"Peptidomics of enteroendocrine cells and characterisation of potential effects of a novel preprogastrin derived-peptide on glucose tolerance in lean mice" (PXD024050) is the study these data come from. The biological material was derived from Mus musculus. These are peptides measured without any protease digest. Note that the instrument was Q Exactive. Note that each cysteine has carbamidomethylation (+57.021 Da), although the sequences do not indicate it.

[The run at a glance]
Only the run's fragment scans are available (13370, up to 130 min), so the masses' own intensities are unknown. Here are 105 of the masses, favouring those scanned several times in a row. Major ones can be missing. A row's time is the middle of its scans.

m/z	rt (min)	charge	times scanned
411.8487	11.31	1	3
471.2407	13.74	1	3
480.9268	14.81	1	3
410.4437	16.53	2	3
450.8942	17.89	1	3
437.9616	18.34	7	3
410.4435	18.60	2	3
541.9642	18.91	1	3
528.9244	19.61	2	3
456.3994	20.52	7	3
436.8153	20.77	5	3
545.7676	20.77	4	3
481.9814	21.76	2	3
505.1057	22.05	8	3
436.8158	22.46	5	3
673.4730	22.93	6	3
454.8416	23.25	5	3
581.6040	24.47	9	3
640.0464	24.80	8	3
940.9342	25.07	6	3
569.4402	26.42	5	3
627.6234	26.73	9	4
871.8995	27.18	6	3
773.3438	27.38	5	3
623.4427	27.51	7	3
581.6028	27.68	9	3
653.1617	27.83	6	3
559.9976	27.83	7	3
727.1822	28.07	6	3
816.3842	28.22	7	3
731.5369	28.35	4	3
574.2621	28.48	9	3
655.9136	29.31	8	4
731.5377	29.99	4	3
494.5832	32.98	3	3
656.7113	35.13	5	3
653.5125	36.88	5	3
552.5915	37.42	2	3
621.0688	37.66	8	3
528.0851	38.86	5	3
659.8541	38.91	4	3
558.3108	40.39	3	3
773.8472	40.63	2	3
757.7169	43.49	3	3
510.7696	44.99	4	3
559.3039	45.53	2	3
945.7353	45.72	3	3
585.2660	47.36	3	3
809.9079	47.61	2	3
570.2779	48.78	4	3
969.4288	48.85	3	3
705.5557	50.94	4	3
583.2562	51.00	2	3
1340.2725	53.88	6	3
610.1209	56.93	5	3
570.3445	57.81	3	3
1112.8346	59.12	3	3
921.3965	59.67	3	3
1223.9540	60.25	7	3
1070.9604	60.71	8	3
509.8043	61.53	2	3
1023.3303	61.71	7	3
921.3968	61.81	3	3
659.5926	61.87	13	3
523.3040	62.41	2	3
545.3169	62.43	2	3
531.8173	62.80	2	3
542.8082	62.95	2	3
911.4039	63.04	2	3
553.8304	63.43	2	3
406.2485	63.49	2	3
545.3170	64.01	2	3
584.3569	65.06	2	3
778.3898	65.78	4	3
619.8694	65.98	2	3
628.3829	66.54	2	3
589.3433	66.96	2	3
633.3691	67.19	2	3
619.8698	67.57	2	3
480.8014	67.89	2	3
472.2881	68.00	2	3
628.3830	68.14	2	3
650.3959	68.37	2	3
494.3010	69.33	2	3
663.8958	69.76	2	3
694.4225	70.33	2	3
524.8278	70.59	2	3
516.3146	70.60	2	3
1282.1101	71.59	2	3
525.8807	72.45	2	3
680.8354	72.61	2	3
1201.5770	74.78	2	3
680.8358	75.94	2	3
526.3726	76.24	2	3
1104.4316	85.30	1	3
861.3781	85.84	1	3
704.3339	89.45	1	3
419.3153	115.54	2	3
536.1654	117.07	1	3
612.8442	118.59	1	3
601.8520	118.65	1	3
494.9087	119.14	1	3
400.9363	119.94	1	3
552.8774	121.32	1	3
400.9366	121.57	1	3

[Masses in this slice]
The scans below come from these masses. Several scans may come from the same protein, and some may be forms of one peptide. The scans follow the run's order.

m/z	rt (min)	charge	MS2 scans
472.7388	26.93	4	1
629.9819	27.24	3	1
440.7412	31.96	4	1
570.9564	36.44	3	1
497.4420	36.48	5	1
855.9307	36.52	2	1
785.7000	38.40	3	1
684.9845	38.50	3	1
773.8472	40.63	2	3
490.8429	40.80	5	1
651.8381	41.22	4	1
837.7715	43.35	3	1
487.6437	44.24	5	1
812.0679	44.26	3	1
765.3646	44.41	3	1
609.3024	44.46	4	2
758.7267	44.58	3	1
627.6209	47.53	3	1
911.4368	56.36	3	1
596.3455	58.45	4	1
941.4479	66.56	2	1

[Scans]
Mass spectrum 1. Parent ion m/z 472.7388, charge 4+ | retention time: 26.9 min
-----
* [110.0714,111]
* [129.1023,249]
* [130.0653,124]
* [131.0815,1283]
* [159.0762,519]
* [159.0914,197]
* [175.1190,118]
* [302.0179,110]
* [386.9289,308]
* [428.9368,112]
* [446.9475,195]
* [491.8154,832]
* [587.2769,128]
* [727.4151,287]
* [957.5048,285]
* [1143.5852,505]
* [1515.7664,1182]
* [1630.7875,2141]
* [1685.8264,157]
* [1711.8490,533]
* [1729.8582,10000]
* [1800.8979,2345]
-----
Best hit: SAVDRSEWTETTRPPR - 99%
Peak assignments: {"131.0815": "a2", "159.0762": "b2", "159.0914": "immonium W", "175.1190": "y1", "727.4151": "y6", "957.5048": "y8", "1143.5852": "y9", "1515.7664": "y12", "1630.7875": "y13", "1711.8490": "y14-18", "1729.8582": "y14", "1800.8979": "y15"}

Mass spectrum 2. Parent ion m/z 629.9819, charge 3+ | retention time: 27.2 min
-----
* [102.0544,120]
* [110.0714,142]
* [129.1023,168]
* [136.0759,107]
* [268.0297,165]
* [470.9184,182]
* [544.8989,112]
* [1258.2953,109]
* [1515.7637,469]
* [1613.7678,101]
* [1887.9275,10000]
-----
Best hit: SAVDRSEWTETTRPPR - 60%
Peak assignments: {"102.0544": "immonium E", "1515.7637": "y12", "1613.7678": "y13-17", "1887.9275": "p"}

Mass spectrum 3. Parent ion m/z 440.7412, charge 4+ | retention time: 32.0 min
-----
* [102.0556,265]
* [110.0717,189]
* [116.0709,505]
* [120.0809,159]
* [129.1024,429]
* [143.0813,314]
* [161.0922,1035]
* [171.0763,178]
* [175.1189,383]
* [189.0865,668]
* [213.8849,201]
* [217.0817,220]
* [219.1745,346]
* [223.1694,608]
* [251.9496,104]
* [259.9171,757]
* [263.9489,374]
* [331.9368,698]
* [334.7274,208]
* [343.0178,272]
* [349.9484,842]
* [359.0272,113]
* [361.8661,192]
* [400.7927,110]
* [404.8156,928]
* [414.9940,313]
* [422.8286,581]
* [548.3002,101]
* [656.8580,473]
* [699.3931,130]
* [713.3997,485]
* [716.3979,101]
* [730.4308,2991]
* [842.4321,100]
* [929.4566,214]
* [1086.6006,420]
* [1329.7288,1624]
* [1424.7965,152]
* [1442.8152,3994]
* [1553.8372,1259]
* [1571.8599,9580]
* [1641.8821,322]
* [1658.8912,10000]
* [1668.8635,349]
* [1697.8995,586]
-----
Best hit: TSELSRLQDSARLQR - 99%
Peak assignments: {"102.0556": "immonium E", "161.0922": "a2", "171.0763": "b2-18", "175.1189": "y1", "189.0865": "b2", "217.0817": "internal SE", "656.8580": "y11-17^2+", "713.3997": "y6-17", "730.4308": "y6", "1086.6006": "y9", "1329.7288": "y11", "1424.7965": "y12-18", "1442.8152": "y12", "1553.8372": "y13-18", "1571.8599": "y13", "1658.8912": "y14"}

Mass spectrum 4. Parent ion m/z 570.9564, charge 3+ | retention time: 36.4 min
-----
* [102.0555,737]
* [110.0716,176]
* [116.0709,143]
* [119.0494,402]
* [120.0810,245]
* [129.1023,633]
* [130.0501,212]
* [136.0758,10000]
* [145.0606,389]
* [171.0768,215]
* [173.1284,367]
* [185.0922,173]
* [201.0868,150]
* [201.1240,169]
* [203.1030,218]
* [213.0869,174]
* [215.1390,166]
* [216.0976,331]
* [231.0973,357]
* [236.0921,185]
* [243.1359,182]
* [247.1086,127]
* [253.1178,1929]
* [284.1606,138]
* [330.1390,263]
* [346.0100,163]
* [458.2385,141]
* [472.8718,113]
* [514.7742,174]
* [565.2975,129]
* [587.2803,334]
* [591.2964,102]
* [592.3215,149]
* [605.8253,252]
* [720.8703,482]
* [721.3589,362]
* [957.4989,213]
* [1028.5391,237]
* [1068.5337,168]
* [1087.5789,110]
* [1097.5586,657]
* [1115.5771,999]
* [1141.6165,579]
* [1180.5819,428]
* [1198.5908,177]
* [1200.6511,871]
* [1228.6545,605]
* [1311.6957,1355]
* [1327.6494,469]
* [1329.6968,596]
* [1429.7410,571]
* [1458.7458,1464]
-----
Best hit: SGANKEKLEASITEYA - 99%
Peak assignments: {"102.0555": "immonium E", "136.0758": "immonium Y", "145.0606": "b2", "173.1284": "internal SI-28", "201.0868": "internal EA", "201.1240": "internal SI", "203.1030": "internal TE-28", "213.0869": "internal TE-18", "215.1390": "internal IT", "216.0976": "b3", "231.0973": "internal TE", "243.1359": "internal LE", "253.1178": "y2", "330.1390": "b4", "458.2385": "b5", "514.7742": "b10^2+", "587.2803": "b6", "605.8253": "b12-18^2+", "720.8703": "b14-18^2+", "721.3589": "b14-17^2+", "957.4989": "b9", "1028.5391": "b10", "1087.5789": "a11", "1097.5586": "b11-18", "1115.5771": "b11", "1228.6545": "b12", "1311.6957": "b13-18", "1329.6968": "b13", "1458.7458": "b14"}

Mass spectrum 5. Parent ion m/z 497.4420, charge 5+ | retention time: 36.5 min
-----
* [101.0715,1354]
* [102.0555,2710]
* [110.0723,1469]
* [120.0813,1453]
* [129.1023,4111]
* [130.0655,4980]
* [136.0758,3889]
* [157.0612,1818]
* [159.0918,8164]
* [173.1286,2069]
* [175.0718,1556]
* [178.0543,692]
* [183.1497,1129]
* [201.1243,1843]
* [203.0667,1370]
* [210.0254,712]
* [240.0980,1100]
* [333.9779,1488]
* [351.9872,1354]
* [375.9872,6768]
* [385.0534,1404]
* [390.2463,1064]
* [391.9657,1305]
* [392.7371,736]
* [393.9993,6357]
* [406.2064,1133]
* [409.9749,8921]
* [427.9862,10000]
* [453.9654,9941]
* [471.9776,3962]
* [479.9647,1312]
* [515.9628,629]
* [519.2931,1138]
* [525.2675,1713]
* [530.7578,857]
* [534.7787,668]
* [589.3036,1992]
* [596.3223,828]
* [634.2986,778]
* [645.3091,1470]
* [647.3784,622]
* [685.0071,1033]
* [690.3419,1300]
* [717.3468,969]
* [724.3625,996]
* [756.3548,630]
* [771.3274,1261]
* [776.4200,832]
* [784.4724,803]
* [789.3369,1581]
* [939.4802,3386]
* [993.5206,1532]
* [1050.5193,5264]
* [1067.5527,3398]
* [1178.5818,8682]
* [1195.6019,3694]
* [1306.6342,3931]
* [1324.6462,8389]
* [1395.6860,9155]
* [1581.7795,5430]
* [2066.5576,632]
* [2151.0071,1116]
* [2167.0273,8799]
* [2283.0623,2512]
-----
Best hit: LSDDDRVTWAEQQYEKERSK - 99%
Peak assignments: {"101.0715": "immonium Q", "102.0555": "immonium E", "129.1023": "y1-18", "136.0758": "immonium Y", "159.0918": "immonium W", "173.1286": "a2", "175.0718": "internal SD-28", "201.1243": "b2", "203.0667": "internal SD", "390.2463": "y3", "519.2931": "y4", "525.2675": "y8-18^2+", "589.3036": "y9-18^2+", "647.3784": "y5", "685.0071": "y16^3+", "776.4200": "y6", "939.4802": "y7", "1050.5193": "y8-17", "1067.5527": "y8", "1178.5818": "y9-17", "1195.6019": "y9", "1306.6342": "y10-18", "1324.6462": "y10", "1395.6860": "y11", "1581.7795": "y12", "2151.0071": "y17-17", "2283.0623": "y18"}

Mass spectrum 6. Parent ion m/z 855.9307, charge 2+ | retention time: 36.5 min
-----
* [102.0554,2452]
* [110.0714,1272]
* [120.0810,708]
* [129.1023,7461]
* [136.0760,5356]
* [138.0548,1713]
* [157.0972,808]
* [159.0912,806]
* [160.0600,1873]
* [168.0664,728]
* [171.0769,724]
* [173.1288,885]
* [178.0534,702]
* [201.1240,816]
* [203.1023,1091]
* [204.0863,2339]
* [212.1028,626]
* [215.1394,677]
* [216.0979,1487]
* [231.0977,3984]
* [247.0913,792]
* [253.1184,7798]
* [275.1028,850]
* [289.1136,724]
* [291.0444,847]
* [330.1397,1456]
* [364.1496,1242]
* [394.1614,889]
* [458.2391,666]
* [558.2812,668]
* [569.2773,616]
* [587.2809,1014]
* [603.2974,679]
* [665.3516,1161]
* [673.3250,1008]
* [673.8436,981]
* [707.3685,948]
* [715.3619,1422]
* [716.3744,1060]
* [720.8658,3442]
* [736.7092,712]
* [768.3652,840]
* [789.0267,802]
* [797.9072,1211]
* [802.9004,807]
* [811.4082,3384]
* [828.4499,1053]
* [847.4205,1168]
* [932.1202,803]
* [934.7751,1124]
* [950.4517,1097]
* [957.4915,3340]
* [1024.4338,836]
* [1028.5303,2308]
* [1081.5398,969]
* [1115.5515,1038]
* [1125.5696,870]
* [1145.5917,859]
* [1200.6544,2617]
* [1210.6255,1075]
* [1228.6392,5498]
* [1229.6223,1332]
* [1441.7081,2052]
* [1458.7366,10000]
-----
The same neutral mass as scan 4, in a different charge state and at about the same time. Recurring here: scan 4's b4, b5, b6, b9, b10, b12, b14 and y2.
Best hit: SGANKEKLEASITEYA - 99%
Peak assignments: {"102.0554": "immonium E", "136.0760": "immonium Y", "173.1288": "internal SI-28", "201.1240": "internal SI", "203.1023": "internal TE-28", "215.1394": "internal IT", "216.0979": "b3", "231.0977": "internal TE", "253.1184": "y2", "330.1397": "b4", "364.1496": "y3-18", "394.1614": "internal TEY", "458.2391": "b5", "558.2812": "b11^2+", "569.2773": "b6-18", "587.2809": "b6", "665.3516": "b13^2+", "715.3619": "b7", "720.8658": "b14-18^2+", "802.9004": "b15-17^2+", "811.4082": "b15^2+", "828.4499": "b8", "847.4205": "p-17^2+", "957.4915": "b9", "1028.5303": "b10", "1115.5515": "b11", "1200.6544": "a12", "1210.6255": "b12-18", "1228.6392": "b12", "1441.7081": "b14-17", "1458.7366": "b14"}

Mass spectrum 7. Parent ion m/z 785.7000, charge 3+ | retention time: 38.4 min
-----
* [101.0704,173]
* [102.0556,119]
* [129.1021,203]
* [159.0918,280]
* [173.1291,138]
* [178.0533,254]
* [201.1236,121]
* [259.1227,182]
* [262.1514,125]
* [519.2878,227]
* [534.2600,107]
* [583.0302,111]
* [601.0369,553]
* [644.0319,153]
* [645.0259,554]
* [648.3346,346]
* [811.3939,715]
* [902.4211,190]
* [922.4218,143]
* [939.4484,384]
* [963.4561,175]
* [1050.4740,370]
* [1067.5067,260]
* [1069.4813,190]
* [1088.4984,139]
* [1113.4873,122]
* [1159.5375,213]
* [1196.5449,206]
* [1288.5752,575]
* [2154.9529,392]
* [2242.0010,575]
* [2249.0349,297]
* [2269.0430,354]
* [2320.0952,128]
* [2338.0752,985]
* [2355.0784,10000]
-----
Relative to scan 5, the neutral mass is about 128.10 Da lighter. The peaks in common include scan 5's b2. Shifted by that mass: scan 5's y3 to 262.1514 (y2 here), y5 to 519.2878 (y4 here), y6 to 648.3346 (y5 here), y7 to 811.3939 (y6 here), y8 to 939.4484 (y7 here).
Best hit: LSDDDRVTWAEQQYEKERS - 99%
Peak assignments: {"101.0704": "immonium Q", "102.0556": "immonium E", "159.0918": "immonium W", "173.1291": "a2", "201.1236": "b2", "262.1514": "y2", "519.2878": "y4", "534.2600": "y8^2+", "648.3346": "y5", "811.3939": "y6", "902.4211": "b8", "922.4218": "y7-17", "939.4484": "y7", "1050.4740": "y8-17", "1067.5067": "y8", "1069.4813": "y17-17^2+", "1088.4984": "b9", "1159.5375": "b10", "1196.5449": "y9", "1288.5752": "b11", "2154.9529": "y17", "2242.0010": "y18", "2355.0784": "p"}

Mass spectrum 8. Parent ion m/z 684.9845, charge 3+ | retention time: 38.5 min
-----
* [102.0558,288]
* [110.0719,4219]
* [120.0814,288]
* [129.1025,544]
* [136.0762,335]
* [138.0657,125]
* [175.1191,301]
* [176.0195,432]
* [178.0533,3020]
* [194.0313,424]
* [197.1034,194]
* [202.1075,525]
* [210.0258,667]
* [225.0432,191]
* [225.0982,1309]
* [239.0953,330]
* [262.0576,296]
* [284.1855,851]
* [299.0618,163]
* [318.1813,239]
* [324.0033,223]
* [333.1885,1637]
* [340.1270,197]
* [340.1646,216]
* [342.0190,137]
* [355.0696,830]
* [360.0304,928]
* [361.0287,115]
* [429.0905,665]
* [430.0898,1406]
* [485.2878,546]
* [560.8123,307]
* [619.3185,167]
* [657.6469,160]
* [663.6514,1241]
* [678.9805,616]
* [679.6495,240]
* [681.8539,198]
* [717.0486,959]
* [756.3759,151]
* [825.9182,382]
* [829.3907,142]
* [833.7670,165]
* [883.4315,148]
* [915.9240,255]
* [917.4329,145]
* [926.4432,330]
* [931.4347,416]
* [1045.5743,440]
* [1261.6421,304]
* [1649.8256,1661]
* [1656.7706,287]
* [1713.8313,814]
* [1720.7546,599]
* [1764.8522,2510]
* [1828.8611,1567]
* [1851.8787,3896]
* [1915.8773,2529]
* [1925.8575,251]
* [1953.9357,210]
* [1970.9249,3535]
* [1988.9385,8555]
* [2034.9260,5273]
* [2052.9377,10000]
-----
Best hit: HSDGM[Oxidation]FTSELSRLQDSAR - 99%
Peak assignments: {"102.0558": "immonium E", "110.0719": "immonium H", "120.0814": "immonium F", "175.1191": "y1", "197.1034": "a2", "225.0982": "b2", "333.1885": "y3", "340.1270": "b3", "663.6514": "p-64^3+", "678.9805": "p-18^3+", "681.8539": "y12^2+", "1045.5743": "y9", "1261.6421": "y11", "1649.8256": "y15-64", "1656.7706": "b15-64", "1713.8313": "y15", "1720.7546": "b15", "1764.8522": "y16-64", "1828.8611": "y16", "1851.8787": "y17-64", "1915.8773": "y17", "2052.9377": "p"}

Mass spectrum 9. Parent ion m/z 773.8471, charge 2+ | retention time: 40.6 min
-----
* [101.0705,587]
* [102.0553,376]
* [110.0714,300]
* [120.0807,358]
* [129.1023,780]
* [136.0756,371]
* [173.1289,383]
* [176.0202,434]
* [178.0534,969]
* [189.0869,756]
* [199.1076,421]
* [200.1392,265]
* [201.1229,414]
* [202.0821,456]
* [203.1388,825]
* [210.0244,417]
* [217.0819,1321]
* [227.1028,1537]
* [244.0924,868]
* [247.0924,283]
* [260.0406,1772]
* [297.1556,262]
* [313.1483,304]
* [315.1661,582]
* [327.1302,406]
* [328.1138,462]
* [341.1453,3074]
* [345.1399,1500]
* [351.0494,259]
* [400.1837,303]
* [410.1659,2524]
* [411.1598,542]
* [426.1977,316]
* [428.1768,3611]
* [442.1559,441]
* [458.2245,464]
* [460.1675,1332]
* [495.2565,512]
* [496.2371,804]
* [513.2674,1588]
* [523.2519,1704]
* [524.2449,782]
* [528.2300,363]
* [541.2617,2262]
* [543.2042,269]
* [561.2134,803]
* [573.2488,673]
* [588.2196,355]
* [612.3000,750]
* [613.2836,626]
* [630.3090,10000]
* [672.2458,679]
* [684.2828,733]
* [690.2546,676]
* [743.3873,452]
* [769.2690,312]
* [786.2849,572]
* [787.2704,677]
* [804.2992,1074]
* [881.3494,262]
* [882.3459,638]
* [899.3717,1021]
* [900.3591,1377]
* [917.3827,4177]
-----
Best hit: SEQDTENIPENSLA - 99%
Peak assignments: {"101.0705": "immonium Q", "102.0553": "immonium E", "173.1289": "internal SL-28", "189.0869": "a2", "199.1076": "internal PE-28", "201.1229": "internal SL", "202.0821": "internal NS", "203.1388": "y2", "217.0819": "b2", "227.1028": "internal PE", "244.0924": "internal QD", "297.1556": "internal NSL-18", "315.1661": "internal NSL", "327.1302": "b3-18", "328.1138": "b3-17", "341.1453": "internal PEN", "345.1399": "b3", "428.1768": "internal PENS", "442.1559": "b4-18", "458.2245": "internal TENI", "460.1675": "b4", "541.2617": "internal PENSL", "543.2042": "b5-18", "561.2134": "b5", "612.3000": "y6-18", "613.2836": "y6-17", "630.3090": "y6", "672.2458": "b6-18", "690.2546": "b6", "743.3873": "y7", "786.2849": "b7-18", "787.2704": "b7-17", "804.2992": "b7", "899.3717": "b8-18", "900.3591": "b8-17", "917.3827": "b8"}

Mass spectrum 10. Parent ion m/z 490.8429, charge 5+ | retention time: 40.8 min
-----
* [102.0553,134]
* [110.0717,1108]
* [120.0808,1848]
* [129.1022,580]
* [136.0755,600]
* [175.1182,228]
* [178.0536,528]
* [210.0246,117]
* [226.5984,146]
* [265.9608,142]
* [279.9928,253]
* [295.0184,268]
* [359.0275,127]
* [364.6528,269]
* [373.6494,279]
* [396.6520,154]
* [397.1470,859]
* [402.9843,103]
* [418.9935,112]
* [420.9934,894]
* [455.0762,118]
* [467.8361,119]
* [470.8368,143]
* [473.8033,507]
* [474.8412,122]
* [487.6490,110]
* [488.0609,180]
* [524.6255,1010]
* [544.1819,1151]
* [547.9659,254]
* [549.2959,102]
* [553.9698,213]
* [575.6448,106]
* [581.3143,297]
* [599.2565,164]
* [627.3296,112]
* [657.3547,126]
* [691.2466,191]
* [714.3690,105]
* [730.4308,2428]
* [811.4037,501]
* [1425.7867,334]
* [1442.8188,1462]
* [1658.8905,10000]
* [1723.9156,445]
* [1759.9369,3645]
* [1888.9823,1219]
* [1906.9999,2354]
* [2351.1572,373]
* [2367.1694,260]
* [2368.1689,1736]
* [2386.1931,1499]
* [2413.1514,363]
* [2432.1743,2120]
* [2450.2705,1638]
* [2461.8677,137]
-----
Relative to scan 8, the neutral mass is about 397.25 Da heavier. Shared peaks include that scan's y1. Shifted by that mass: that scan's y3 to 730.4308 (y6 here), y9 to 1442.8188 (y12 here), y11 to 1658.8905 (y14 here).
Best hit: HSDGM[Oxidation]FTSELSRLQDSARLQR - 90%
Peak assignments: {"102.0553": "immonium E", "110.0717": "immonium H", "120.0808": "immonium F", "175.1182": "y1", "396.6520": "b7^2+", "397.1470": "b4", "524.6255": "y13^3+", "544.1819": "b5", "691.2466": "b6", "730.4308": "y6", "1425.7867": "y12-17", "1442.8188": "y12", "1658.8905": "y14", "1759.9369": "y15", "1888.9823": "y16-18", "1906.9999": "y16"}

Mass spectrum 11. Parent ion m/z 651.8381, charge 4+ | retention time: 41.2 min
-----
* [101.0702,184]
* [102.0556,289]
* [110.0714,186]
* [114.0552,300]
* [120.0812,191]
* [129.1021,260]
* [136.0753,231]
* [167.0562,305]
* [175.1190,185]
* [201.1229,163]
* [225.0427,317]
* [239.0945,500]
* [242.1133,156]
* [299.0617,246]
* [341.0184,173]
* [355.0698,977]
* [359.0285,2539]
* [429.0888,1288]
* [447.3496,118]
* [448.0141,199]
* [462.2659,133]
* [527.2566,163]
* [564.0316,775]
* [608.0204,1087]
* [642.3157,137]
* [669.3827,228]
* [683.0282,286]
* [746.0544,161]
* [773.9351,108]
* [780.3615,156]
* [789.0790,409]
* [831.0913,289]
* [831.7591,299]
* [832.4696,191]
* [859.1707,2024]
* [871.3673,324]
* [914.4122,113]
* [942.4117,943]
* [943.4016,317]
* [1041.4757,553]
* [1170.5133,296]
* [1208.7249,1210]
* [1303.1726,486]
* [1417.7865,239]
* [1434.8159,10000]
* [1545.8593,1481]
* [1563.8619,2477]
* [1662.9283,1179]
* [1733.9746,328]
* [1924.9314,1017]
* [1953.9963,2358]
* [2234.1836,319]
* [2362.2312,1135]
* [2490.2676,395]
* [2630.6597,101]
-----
Best hit: [Acetyl]-AQERPSCAVEPEHVQRLLLSSR - 99%
Peak assignments: {"101.0702": "immonium Q", "102.0556": "immonium E", "110.0714": "immonium H", "114.0552": "b1", "175.1190": "y1", "201.1229": "internal LS", "242.1133": "b2", "462.2659": "y4", "527.2566": "b4", "669.3827": "y11^2+", "831.0913": "y21^3+", "871.3673": "b7", "914.4122": "a8", "942.4117": "b8", "1041.4757": "b9", "1170.5133": "b10", "1208.7249": "y10", "1417.7865": "y12-17", "1434.8159": "y12", "1545.8593": "y13-18", "1563.8619": "y13", "1662.9283": "y14", "1733.9746": "y15", "2234.1836": "y19"}

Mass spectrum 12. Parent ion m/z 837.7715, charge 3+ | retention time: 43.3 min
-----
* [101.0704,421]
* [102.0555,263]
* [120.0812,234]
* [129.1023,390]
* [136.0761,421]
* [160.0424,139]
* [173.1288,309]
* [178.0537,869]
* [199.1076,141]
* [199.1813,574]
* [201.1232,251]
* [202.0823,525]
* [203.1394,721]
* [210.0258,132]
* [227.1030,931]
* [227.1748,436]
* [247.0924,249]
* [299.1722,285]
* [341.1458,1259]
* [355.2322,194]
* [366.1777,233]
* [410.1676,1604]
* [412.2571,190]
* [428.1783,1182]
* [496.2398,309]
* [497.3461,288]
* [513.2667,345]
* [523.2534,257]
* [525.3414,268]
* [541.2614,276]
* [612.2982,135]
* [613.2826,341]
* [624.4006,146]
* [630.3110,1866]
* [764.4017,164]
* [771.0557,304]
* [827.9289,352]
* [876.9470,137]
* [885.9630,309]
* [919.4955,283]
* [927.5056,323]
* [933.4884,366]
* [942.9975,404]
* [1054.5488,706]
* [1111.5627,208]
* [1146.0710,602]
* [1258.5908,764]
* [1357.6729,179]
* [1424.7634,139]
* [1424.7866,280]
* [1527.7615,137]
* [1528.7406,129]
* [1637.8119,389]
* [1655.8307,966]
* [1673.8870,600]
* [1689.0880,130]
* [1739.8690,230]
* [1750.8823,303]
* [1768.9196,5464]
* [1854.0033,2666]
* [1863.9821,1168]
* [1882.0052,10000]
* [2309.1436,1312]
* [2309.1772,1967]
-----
Relative to scan 9, this peptide measures about 964.61 Da heavier. The peaks in common include scan 9's y2 and y6. Moved by the same mass: that scan's b4 to 1424.7866 (b13 here), b7 to 1768.9196 (b16 here), b8 to 1882.0052 (b17 here).
Best hit: LLQGLVGKRSEQDTENIPENSLA - 99%
Peak assignments: {"101.0704": "immonium Q", "102.0555": "immonium E", "173.1288": "internal SL-28", "199.1076": "internal PE-28", "199.1813": "a2", "201.1232": "internal SL", "202.0823": "internal NS", "203.1394": "y2", "227.1030": "internal PE", "227.1748": "b2", "299.1722": "internal LQG", "341.1458": "internal PEN", "355.2322": "b3", "412.2571": "b4", "428.1783": "internal PENS", "497.3461": "a5", "525.3414": "b5", "541.2614": "internal PENSL", "612.2982": "y6-18", "613.2826": "y6-17", "624.4006": "b6", "630.3110": "y6", "827.9289": "b15^2+", "1054.5488": "b19^2+", "1111.5627": "b20^2+", "1146.0710": "b21-18^2+", "1424.7866": "b13", "1750.8823": "b16-18", "1768.9196": "b16", "1854.0033": "a17", "1863.9821": "b17-18", "1882.0052": "b17", "2309.1772": "b21"}

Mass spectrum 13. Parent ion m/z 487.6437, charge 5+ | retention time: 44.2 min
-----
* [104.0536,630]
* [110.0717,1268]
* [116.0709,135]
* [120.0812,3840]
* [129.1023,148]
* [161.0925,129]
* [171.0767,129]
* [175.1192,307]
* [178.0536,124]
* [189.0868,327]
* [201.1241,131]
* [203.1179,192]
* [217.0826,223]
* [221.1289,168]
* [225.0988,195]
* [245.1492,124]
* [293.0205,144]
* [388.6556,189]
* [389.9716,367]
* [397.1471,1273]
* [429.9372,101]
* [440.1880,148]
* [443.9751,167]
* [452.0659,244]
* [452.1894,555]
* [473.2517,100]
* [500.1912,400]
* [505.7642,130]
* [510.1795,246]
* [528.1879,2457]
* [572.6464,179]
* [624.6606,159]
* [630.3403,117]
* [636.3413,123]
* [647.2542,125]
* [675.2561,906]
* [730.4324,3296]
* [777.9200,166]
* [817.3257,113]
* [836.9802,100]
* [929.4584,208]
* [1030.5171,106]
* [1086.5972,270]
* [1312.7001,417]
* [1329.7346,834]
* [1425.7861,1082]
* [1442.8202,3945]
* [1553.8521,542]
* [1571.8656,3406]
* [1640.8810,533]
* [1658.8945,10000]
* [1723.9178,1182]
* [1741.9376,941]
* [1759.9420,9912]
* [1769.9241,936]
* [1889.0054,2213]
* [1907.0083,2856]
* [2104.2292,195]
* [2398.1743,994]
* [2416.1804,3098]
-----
Relative to scan 10, the neutral mass is about 16.00 Da lighter. The peaks in common include that scan's b4, y1, y6, y12, y14, y15 and y16. Moved by the same mass, divided by the ion's charge: scan 10's b5 to 528.1879, b6 to 675.2561, b7^2+ to 388.6556.
Best hit: HSDGMFTSELSRLQDSARLQR - 99%
Peak assignments: {"104.0536": "immonium M", "110.0717": "immonium H", "120.0812": "immonium F", "161.0925": "internal TS-28", "171.0767": "internal TS-18", "175.1192": "y1", "189.0868": "internal TS", "201.1241": "internal LS", "217.0826": "internal SE", "225.0988": "b2", "388.6556": "b7^2+", "397.1471": "b4", "500.1912": "a5", "510.1795": "b5-18", "528.1879": "b5", "636.3413": "y16^3+", "675.2561": "b6", "730.4324": "y6", "777.9200": "y13-17^2+", "1086.5972": "y9", "1312.7001": "y11-17", "1329.7346": "y11", "1425.7861": "y12-17", "1442.8202": "y12", "1553.8521": "y13-18", "1571.8656": "y13", "1640.8810": "y14-18", "1658.8945": "y14", "1741.9376": "y15-18", "1759.9420": "y15", "1889.0054": "y16-18", "1907.0083": "y16"}

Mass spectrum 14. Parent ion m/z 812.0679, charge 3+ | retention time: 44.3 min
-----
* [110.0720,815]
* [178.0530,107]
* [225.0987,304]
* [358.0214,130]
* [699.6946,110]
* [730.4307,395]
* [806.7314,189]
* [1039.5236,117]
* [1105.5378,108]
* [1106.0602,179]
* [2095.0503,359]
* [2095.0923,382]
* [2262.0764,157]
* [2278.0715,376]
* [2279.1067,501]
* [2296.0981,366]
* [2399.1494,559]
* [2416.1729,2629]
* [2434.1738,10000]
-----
Best hit: HSDGMFTSELSRLQDSARLQR - 60%
Peak assignments: {"110.0720": "immonium H", "225.0987": "b2", "730.4307": "y6", "1039.5236": "y18-17^2+", "1105.5378": "y19^2+", "2095.0923": "y18", "2279.1067": "y20-18", "2434.1738": "p"}

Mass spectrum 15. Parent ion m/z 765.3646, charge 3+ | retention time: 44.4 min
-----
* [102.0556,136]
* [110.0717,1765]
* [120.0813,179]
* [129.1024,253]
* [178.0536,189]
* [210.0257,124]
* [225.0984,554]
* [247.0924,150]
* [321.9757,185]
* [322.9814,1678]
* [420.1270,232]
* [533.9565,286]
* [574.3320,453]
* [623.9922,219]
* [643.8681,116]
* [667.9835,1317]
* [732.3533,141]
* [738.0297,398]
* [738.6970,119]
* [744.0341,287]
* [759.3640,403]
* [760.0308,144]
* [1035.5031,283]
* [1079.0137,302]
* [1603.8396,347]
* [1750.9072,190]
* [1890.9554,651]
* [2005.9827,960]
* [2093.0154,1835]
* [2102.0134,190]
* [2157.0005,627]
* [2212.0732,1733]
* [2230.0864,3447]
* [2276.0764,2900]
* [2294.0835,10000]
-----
Relative to scan 10, the neutral mass is about 156.11 Da lighter. Shifted by that mass: that scan's y6 to 574.3320 (y5 here), y15 to 1603.8396 (y14 here), y16 to 1750.9072 (y15 here).
Best hit: HSDGM[Oxidation]FTSELSRLQDSARLQ - 90%
Peak assignments: {"102.0556": "immonium E", "110.0717": "immonium H", "120.0813": "immonium F", "225.0984": "b2", "574.3320": "y5", "643.8681": "y11^2+", "744.0341": "p-64^3+", "759.3640": "p-18^3+", "1035.5031": "y18^2+", "1079.0137": "y19^2+", "1603.8396": "y14", "1750.9072": "y15", "1890.9554": "y17-64", "2005.9827": "y18-64", "2093.0154": "y19-64", "2157.0005": "y19", "2294.0835": "p"}

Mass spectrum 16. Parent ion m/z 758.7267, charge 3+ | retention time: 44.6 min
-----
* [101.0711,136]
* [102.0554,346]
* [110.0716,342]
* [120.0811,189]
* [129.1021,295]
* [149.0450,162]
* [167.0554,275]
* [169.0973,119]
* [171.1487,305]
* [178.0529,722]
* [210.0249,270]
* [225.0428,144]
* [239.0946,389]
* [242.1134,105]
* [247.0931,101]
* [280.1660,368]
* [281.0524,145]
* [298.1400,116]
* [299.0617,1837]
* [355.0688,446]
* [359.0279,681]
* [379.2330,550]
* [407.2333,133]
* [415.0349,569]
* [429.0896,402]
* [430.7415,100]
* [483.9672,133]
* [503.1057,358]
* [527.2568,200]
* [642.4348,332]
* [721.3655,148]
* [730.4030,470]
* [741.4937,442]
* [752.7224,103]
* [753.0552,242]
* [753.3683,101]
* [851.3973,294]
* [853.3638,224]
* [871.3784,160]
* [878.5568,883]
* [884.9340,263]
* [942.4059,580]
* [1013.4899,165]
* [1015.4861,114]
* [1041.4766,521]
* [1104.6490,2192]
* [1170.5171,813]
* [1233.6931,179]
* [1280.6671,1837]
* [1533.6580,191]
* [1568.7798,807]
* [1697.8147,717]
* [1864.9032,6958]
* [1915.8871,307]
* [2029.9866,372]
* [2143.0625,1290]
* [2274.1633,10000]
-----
Compared with scan 11, this peptide measures about 330.17 Da lighter. Shared peaks include scan 11's b2, b4, b7, b8, b9 and b10. Moved by the same mass: that scan's y10 to 878.5568 (y7 here), y12 to 1104.6490 (y9 here), y13 to 1233.6931 (y10 here).
Best hit: [Acetyl]-AQERPSCAVEPEHVQRLLL - 99%
Peak assignments: {"101.0711": "immonium Q", "102.0554": "immonium E", "110.0716": "immonium H", "242.1134": "b2", "527.2568": "b4", "642.4348": "y5", "741.4937": "y6", "752.7224": "p-18^3+", "753.0552": "p-17^3+", "853.3638": "b7-18", "871.3784": "b7", "878.5568": "y7", "942.4059": "b8", "1015.4861": "b17^2+", "1041.4766": "b9", "1104.6490": "y9", "1170.5171": "b10", "1233.6931": "y10", "1533.6580": "b13", "2029.9866": "b17", "2143.0625": "b18", "2274.1633": "p"}

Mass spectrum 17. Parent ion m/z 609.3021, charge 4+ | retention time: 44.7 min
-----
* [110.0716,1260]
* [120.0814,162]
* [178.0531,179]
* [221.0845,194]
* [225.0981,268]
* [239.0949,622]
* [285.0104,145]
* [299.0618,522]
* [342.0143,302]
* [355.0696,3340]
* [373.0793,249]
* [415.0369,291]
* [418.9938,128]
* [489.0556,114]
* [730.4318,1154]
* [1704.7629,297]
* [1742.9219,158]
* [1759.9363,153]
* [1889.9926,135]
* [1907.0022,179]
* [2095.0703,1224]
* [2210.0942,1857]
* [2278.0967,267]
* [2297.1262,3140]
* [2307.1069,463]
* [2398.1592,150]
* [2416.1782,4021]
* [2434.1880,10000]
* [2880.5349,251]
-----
The same neutral mass as scan 13, at another charge and at about the same time. Shared peaks include scan 13's b2, y6, y15 and y16.
Best hit: HSDGMFTSELSRLQDSARLQR - 90%
Peak assignments: {"110.0716": "immonium H", "120.0814": "immonium F", "225.0981": "b2", "730.4318": "y6", "1704.7629": "b15", "1742.9219": "y15-17", "1759.9363": "y15", "1889.9926": "y16-17", "1907.0022": "y16", "2095.0703": "y18", "2210.0942": "y19", "2297.1262": "y20", "2434.1880": "p"}

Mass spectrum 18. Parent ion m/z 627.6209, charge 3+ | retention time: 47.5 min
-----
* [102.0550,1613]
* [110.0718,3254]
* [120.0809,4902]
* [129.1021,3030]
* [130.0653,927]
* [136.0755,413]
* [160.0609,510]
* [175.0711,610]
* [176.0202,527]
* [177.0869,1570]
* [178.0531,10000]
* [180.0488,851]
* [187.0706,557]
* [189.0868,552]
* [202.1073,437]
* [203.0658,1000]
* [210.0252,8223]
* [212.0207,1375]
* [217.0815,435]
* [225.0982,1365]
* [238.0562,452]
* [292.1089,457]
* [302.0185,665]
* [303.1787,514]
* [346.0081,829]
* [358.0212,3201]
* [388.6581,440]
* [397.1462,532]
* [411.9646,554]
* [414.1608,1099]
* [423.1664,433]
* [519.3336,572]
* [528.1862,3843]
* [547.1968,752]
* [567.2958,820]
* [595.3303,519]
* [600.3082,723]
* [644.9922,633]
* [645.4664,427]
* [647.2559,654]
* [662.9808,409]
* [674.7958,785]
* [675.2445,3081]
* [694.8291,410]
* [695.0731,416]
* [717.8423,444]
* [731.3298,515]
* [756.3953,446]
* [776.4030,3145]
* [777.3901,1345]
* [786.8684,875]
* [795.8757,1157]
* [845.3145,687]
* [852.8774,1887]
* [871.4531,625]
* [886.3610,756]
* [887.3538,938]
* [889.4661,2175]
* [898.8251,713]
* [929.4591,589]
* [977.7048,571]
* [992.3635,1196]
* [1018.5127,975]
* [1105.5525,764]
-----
Relative to scan 13, the neutral mass is about 553.34 Da lighter. Shared peaks include that scan's b2, b4, b5, b6 and b7^2+. Shifted by that mass: that scan's y6 to 177.0869 (y2 here), y11 to 776.4030 (y7 here), y12 to 889.4661 (y8 here), y13 to 1018.5127 (y9 here), y14 to 1105.5525 (y10 here).
Best hit: HSDGMFTSELSRLQDSA - 99%
Peak assignments: {"102.0550": "immonium E", "110.0718": "immonium H", "120.0809": "immonium F", "177.0869": "y2", "225.0982": "b2", "292.1089": "y3", "388.6581": "b7^2+", "397.1462": "b4", "423.1664": "b8-18^2+", "528.1862": "b5", "647.2559": "a6", "674.7958": "b12^2+", "675.2445": "b6", "731.3298": "b13^2+", "776.4030": "y7", "786.8684": "b14-17^2+", "845.3145": "b8-18", "852.8774": "b15^2+", "871.4531": "y8-18", "889.4661": "y8", "992.3635": "b9", "1018.5127": "y9", "1105.5525": "y10"}

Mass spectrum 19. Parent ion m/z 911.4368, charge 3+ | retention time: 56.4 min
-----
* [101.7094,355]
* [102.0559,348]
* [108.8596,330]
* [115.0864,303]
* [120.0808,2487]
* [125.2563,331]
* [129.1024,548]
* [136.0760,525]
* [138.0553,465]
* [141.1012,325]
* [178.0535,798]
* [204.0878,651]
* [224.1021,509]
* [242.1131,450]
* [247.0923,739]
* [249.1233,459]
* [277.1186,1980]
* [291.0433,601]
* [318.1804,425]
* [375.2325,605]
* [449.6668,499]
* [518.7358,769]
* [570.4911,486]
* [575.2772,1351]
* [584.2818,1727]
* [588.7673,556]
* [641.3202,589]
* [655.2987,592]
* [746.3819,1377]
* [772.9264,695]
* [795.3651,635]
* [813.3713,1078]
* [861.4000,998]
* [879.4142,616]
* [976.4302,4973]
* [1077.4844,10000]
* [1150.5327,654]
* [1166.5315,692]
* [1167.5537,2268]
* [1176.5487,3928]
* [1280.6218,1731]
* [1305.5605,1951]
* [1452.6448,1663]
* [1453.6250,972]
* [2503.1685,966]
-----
Best hit: FCHPLSAPGSLIFEVTDDDQQSLR - 90%
Peak assignments: {"102.0559": "immonium E", "120.0808": "immonium F", "224.1021": "internal PGS-18", "242.1131": "internal PGS", "249.1233": "internal FE-28", "277.1186": "internal FE", "375.2325": "y3", "518.7358": "b10-18^2+", "575.2772": "b11-18^2+", "584.2818": "b11^2+", "588.7673": "y10^2+", "655.2987": "b5", "746.3819": "y6", "795.3651": "b7-18", "813.3713": "b7", "861.4000": "y7", "976.4302": "y8", "1077.4844": "y9", "1167.5537": "b11", "1176.5487": "y10", "1280.6218": "b12", "1305.5605": "y11", "1452.6448": "y12"}

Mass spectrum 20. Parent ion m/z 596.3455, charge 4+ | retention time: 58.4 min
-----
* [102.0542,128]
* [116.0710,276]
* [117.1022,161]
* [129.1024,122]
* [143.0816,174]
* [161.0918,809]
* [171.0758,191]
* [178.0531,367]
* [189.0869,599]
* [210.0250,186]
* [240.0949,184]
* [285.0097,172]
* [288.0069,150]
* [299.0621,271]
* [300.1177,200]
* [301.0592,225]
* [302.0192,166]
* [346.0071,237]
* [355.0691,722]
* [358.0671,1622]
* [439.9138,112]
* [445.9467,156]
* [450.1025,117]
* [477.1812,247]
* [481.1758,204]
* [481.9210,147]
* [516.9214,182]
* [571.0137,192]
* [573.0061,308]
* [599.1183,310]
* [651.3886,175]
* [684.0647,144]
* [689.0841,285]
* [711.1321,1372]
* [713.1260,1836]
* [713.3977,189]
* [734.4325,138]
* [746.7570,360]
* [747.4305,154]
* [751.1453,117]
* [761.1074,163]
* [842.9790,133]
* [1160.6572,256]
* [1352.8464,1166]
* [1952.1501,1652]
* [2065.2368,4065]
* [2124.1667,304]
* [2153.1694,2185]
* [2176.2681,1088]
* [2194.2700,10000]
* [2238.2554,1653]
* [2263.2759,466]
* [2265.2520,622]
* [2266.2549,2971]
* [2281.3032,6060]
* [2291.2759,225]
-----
Against scan 3, the neutral mass is about 622.42 Da heavier. The peaks in common include that scan's b2. Moved by the same mass: scan 3's y6 to 1352.8464 (y12 here), y11 to 1952.1501 (y17 here), y12 to 2065.2368 (y18 here), y13 to 2194.2700 (y19 here), y14 to 2281.3032 (y20 here).
Best hit: TSELSRLQDSARLQRLLQGLV-[Amidated] - 90%
Peak assignments: {"102.0542": "immonium E", "117.1022": "y1", "161.0918": "a2", "171.0758": "b2-18", "189.0869": "b2", "300.1177": "b3-18", "651.3886": "y17^3+", "689.0841": "y18^3+", "734.4325": "y13^2+", "761.1074": "y20^3+", "1352.8464": "y12", "1952.1501": "y17", "2065.2368": "y18", "2153.1694": "b19", "2176.2681": "y19-18", "2194.2700": "y19", "2238.2554": "a20", "2263.2759": "y20-18", "2266.2549": "b20", "2281.3032": "y20"}

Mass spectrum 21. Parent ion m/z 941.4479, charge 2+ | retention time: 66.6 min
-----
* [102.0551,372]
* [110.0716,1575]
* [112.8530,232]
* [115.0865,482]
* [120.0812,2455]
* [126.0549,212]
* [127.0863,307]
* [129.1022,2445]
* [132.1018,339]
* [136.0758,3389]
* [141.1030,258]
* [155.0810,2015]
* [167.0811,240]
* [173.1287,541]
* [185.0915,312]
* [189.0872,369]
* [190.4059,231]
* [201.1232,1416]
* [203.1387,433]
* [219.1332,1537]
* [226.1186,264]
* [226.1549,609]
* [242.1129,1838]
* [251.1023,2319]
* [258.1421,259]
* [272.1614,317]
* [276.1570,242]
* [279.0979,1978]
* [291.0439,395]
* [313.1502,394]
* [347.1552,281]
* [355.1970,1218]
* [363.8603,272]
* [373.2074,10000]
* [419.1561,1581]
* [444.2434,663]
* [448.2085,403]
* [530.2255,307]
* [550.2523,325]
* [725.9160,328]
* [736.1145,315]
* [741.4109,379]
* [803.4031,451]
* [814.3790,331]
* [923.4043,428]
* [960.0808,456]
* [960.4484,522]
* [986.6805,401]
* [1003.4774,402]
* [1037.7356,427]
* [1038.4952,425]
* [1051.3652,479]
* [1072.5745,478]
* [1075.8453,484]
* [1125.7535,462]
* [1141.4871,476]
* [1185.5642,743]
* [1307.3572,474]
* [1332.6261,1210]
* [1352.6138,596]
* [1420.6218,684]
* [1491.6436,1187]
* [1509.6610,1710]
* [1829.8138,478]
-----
Best hit: DYTGLFFCHPLSAPGSL - 99%
Peak assignments: {"110.0716": "immonium H", "120.0812": "immonium F", "127.0863": "internal PG-28", "132.1018": "y1", "136.0758": "immonium Y", "155.0810": "internal PG", "201.1232": "y2-18", "219.1332": "y2", "226.1186": "internal APG", "242.1129": "internal PGS", "251.1023": "a2", "258.1421": "y3-18", "272.1614": "internal TGL", "276.1570": "y3", "279.0979": "b2", "313.1502": "internal SAPG", "355.1970": "y4-18", "373.2074": "y4", "419.1561": "b4-18", "444.2434": "y5", "550.2523": "b5", "741.4109": "y8", "1038.4952": "y10", "1141.4871": "b9", "1185.5642": "y11", "1332.6261": "y12", "1420.6218": "b12-18", "1491.6436": "b13-18", "1509.6610": "b13"}

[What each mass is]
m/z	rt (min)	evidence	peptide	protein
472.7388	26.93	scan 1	SAVDRSEWTETTRPPR	Sct
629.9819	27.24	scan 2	SAVDRSEWTETTRPPR (uncertain)	Sct, if the peptide is right
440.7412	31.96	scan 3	TSELSRLQDSARLQR	Sct
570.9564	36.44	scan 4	SGANKEKLEASITEYA	Txn
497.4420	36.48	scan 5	LSDDDRVTWAEQQYEKERSK	Pcsk1
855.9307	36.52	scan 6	SGANKEKLEASITEYA	Txn
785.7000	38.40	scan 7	LSDDDRVTWAEQQYEKERS	Pcsk1
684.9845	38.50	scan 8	HSDGM[Oxidation]FTSELSRLQDSAR	Sct
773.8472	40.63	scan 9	SEQDTENIPENSLA	Sct
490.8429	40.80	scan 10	HSDGM[Oxidation]FTSELSRLQDSARLQR	Sct
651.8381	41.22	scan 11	[Acetyl]-AQERPSCAVEPEHVQRLLLSSR	Cda
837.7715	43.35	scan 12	LLQGLVGKRSEQDTENIPENSLA	Sct
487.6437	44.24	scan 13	HSDGMFTSELSRLQDSARLQR	Sct
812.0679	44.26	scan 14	HSDGMFTSELSRLQDSARLQR (uncertain)	Sct, if the peptide is right
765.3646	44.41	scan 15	HSDGM[Oxidation]FTSELSRLQDSARLQ	Sct
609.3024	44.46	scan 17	HSDGMFTSELSRLQDSARLQR	Sct
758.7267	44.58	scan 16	[Acetyl]-AQERPSCAVEPEHVQRLLL	Cda
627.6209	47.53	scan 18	HSDGMFTSELSRLQDSA	Sct
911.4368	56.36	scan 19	FCHPLSAPGSLIFEVTDDDQQSLR	Cdh17
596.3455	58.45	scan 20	TSELSRLQDSARLQRLLQGLV-[Amidated]	Sct
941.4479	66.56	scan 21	DYTGLFFCHPLSAPGSL	Cdh17

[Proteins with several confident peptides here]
- Scans 1, 3, 8, 9, 10, 12, 13, 15, 17, 18 and 20: 9 peptides of Secretin (Sct, Q08535). These scans cover residues 32-75 and 118-133 of its 133 residues. Scans 2 and 14 may belong here too.
- Scans 5 and 7: 2 peptides of Neuroendocrine convertase 1 (Pcsk1, P63239). These scans cover residues 90-109 of its 753 residues.
- Scans 11 and 16: 2 peptides of Cytidine deaminase (Cda, P56389). These scans cover residues 2-23 of its 146 residues.
- Scans 19 and 21: 2 peptides of Cadherin-17 (Cdh17, Q9R100). These scans cover residues 669-698 of its 827 residues.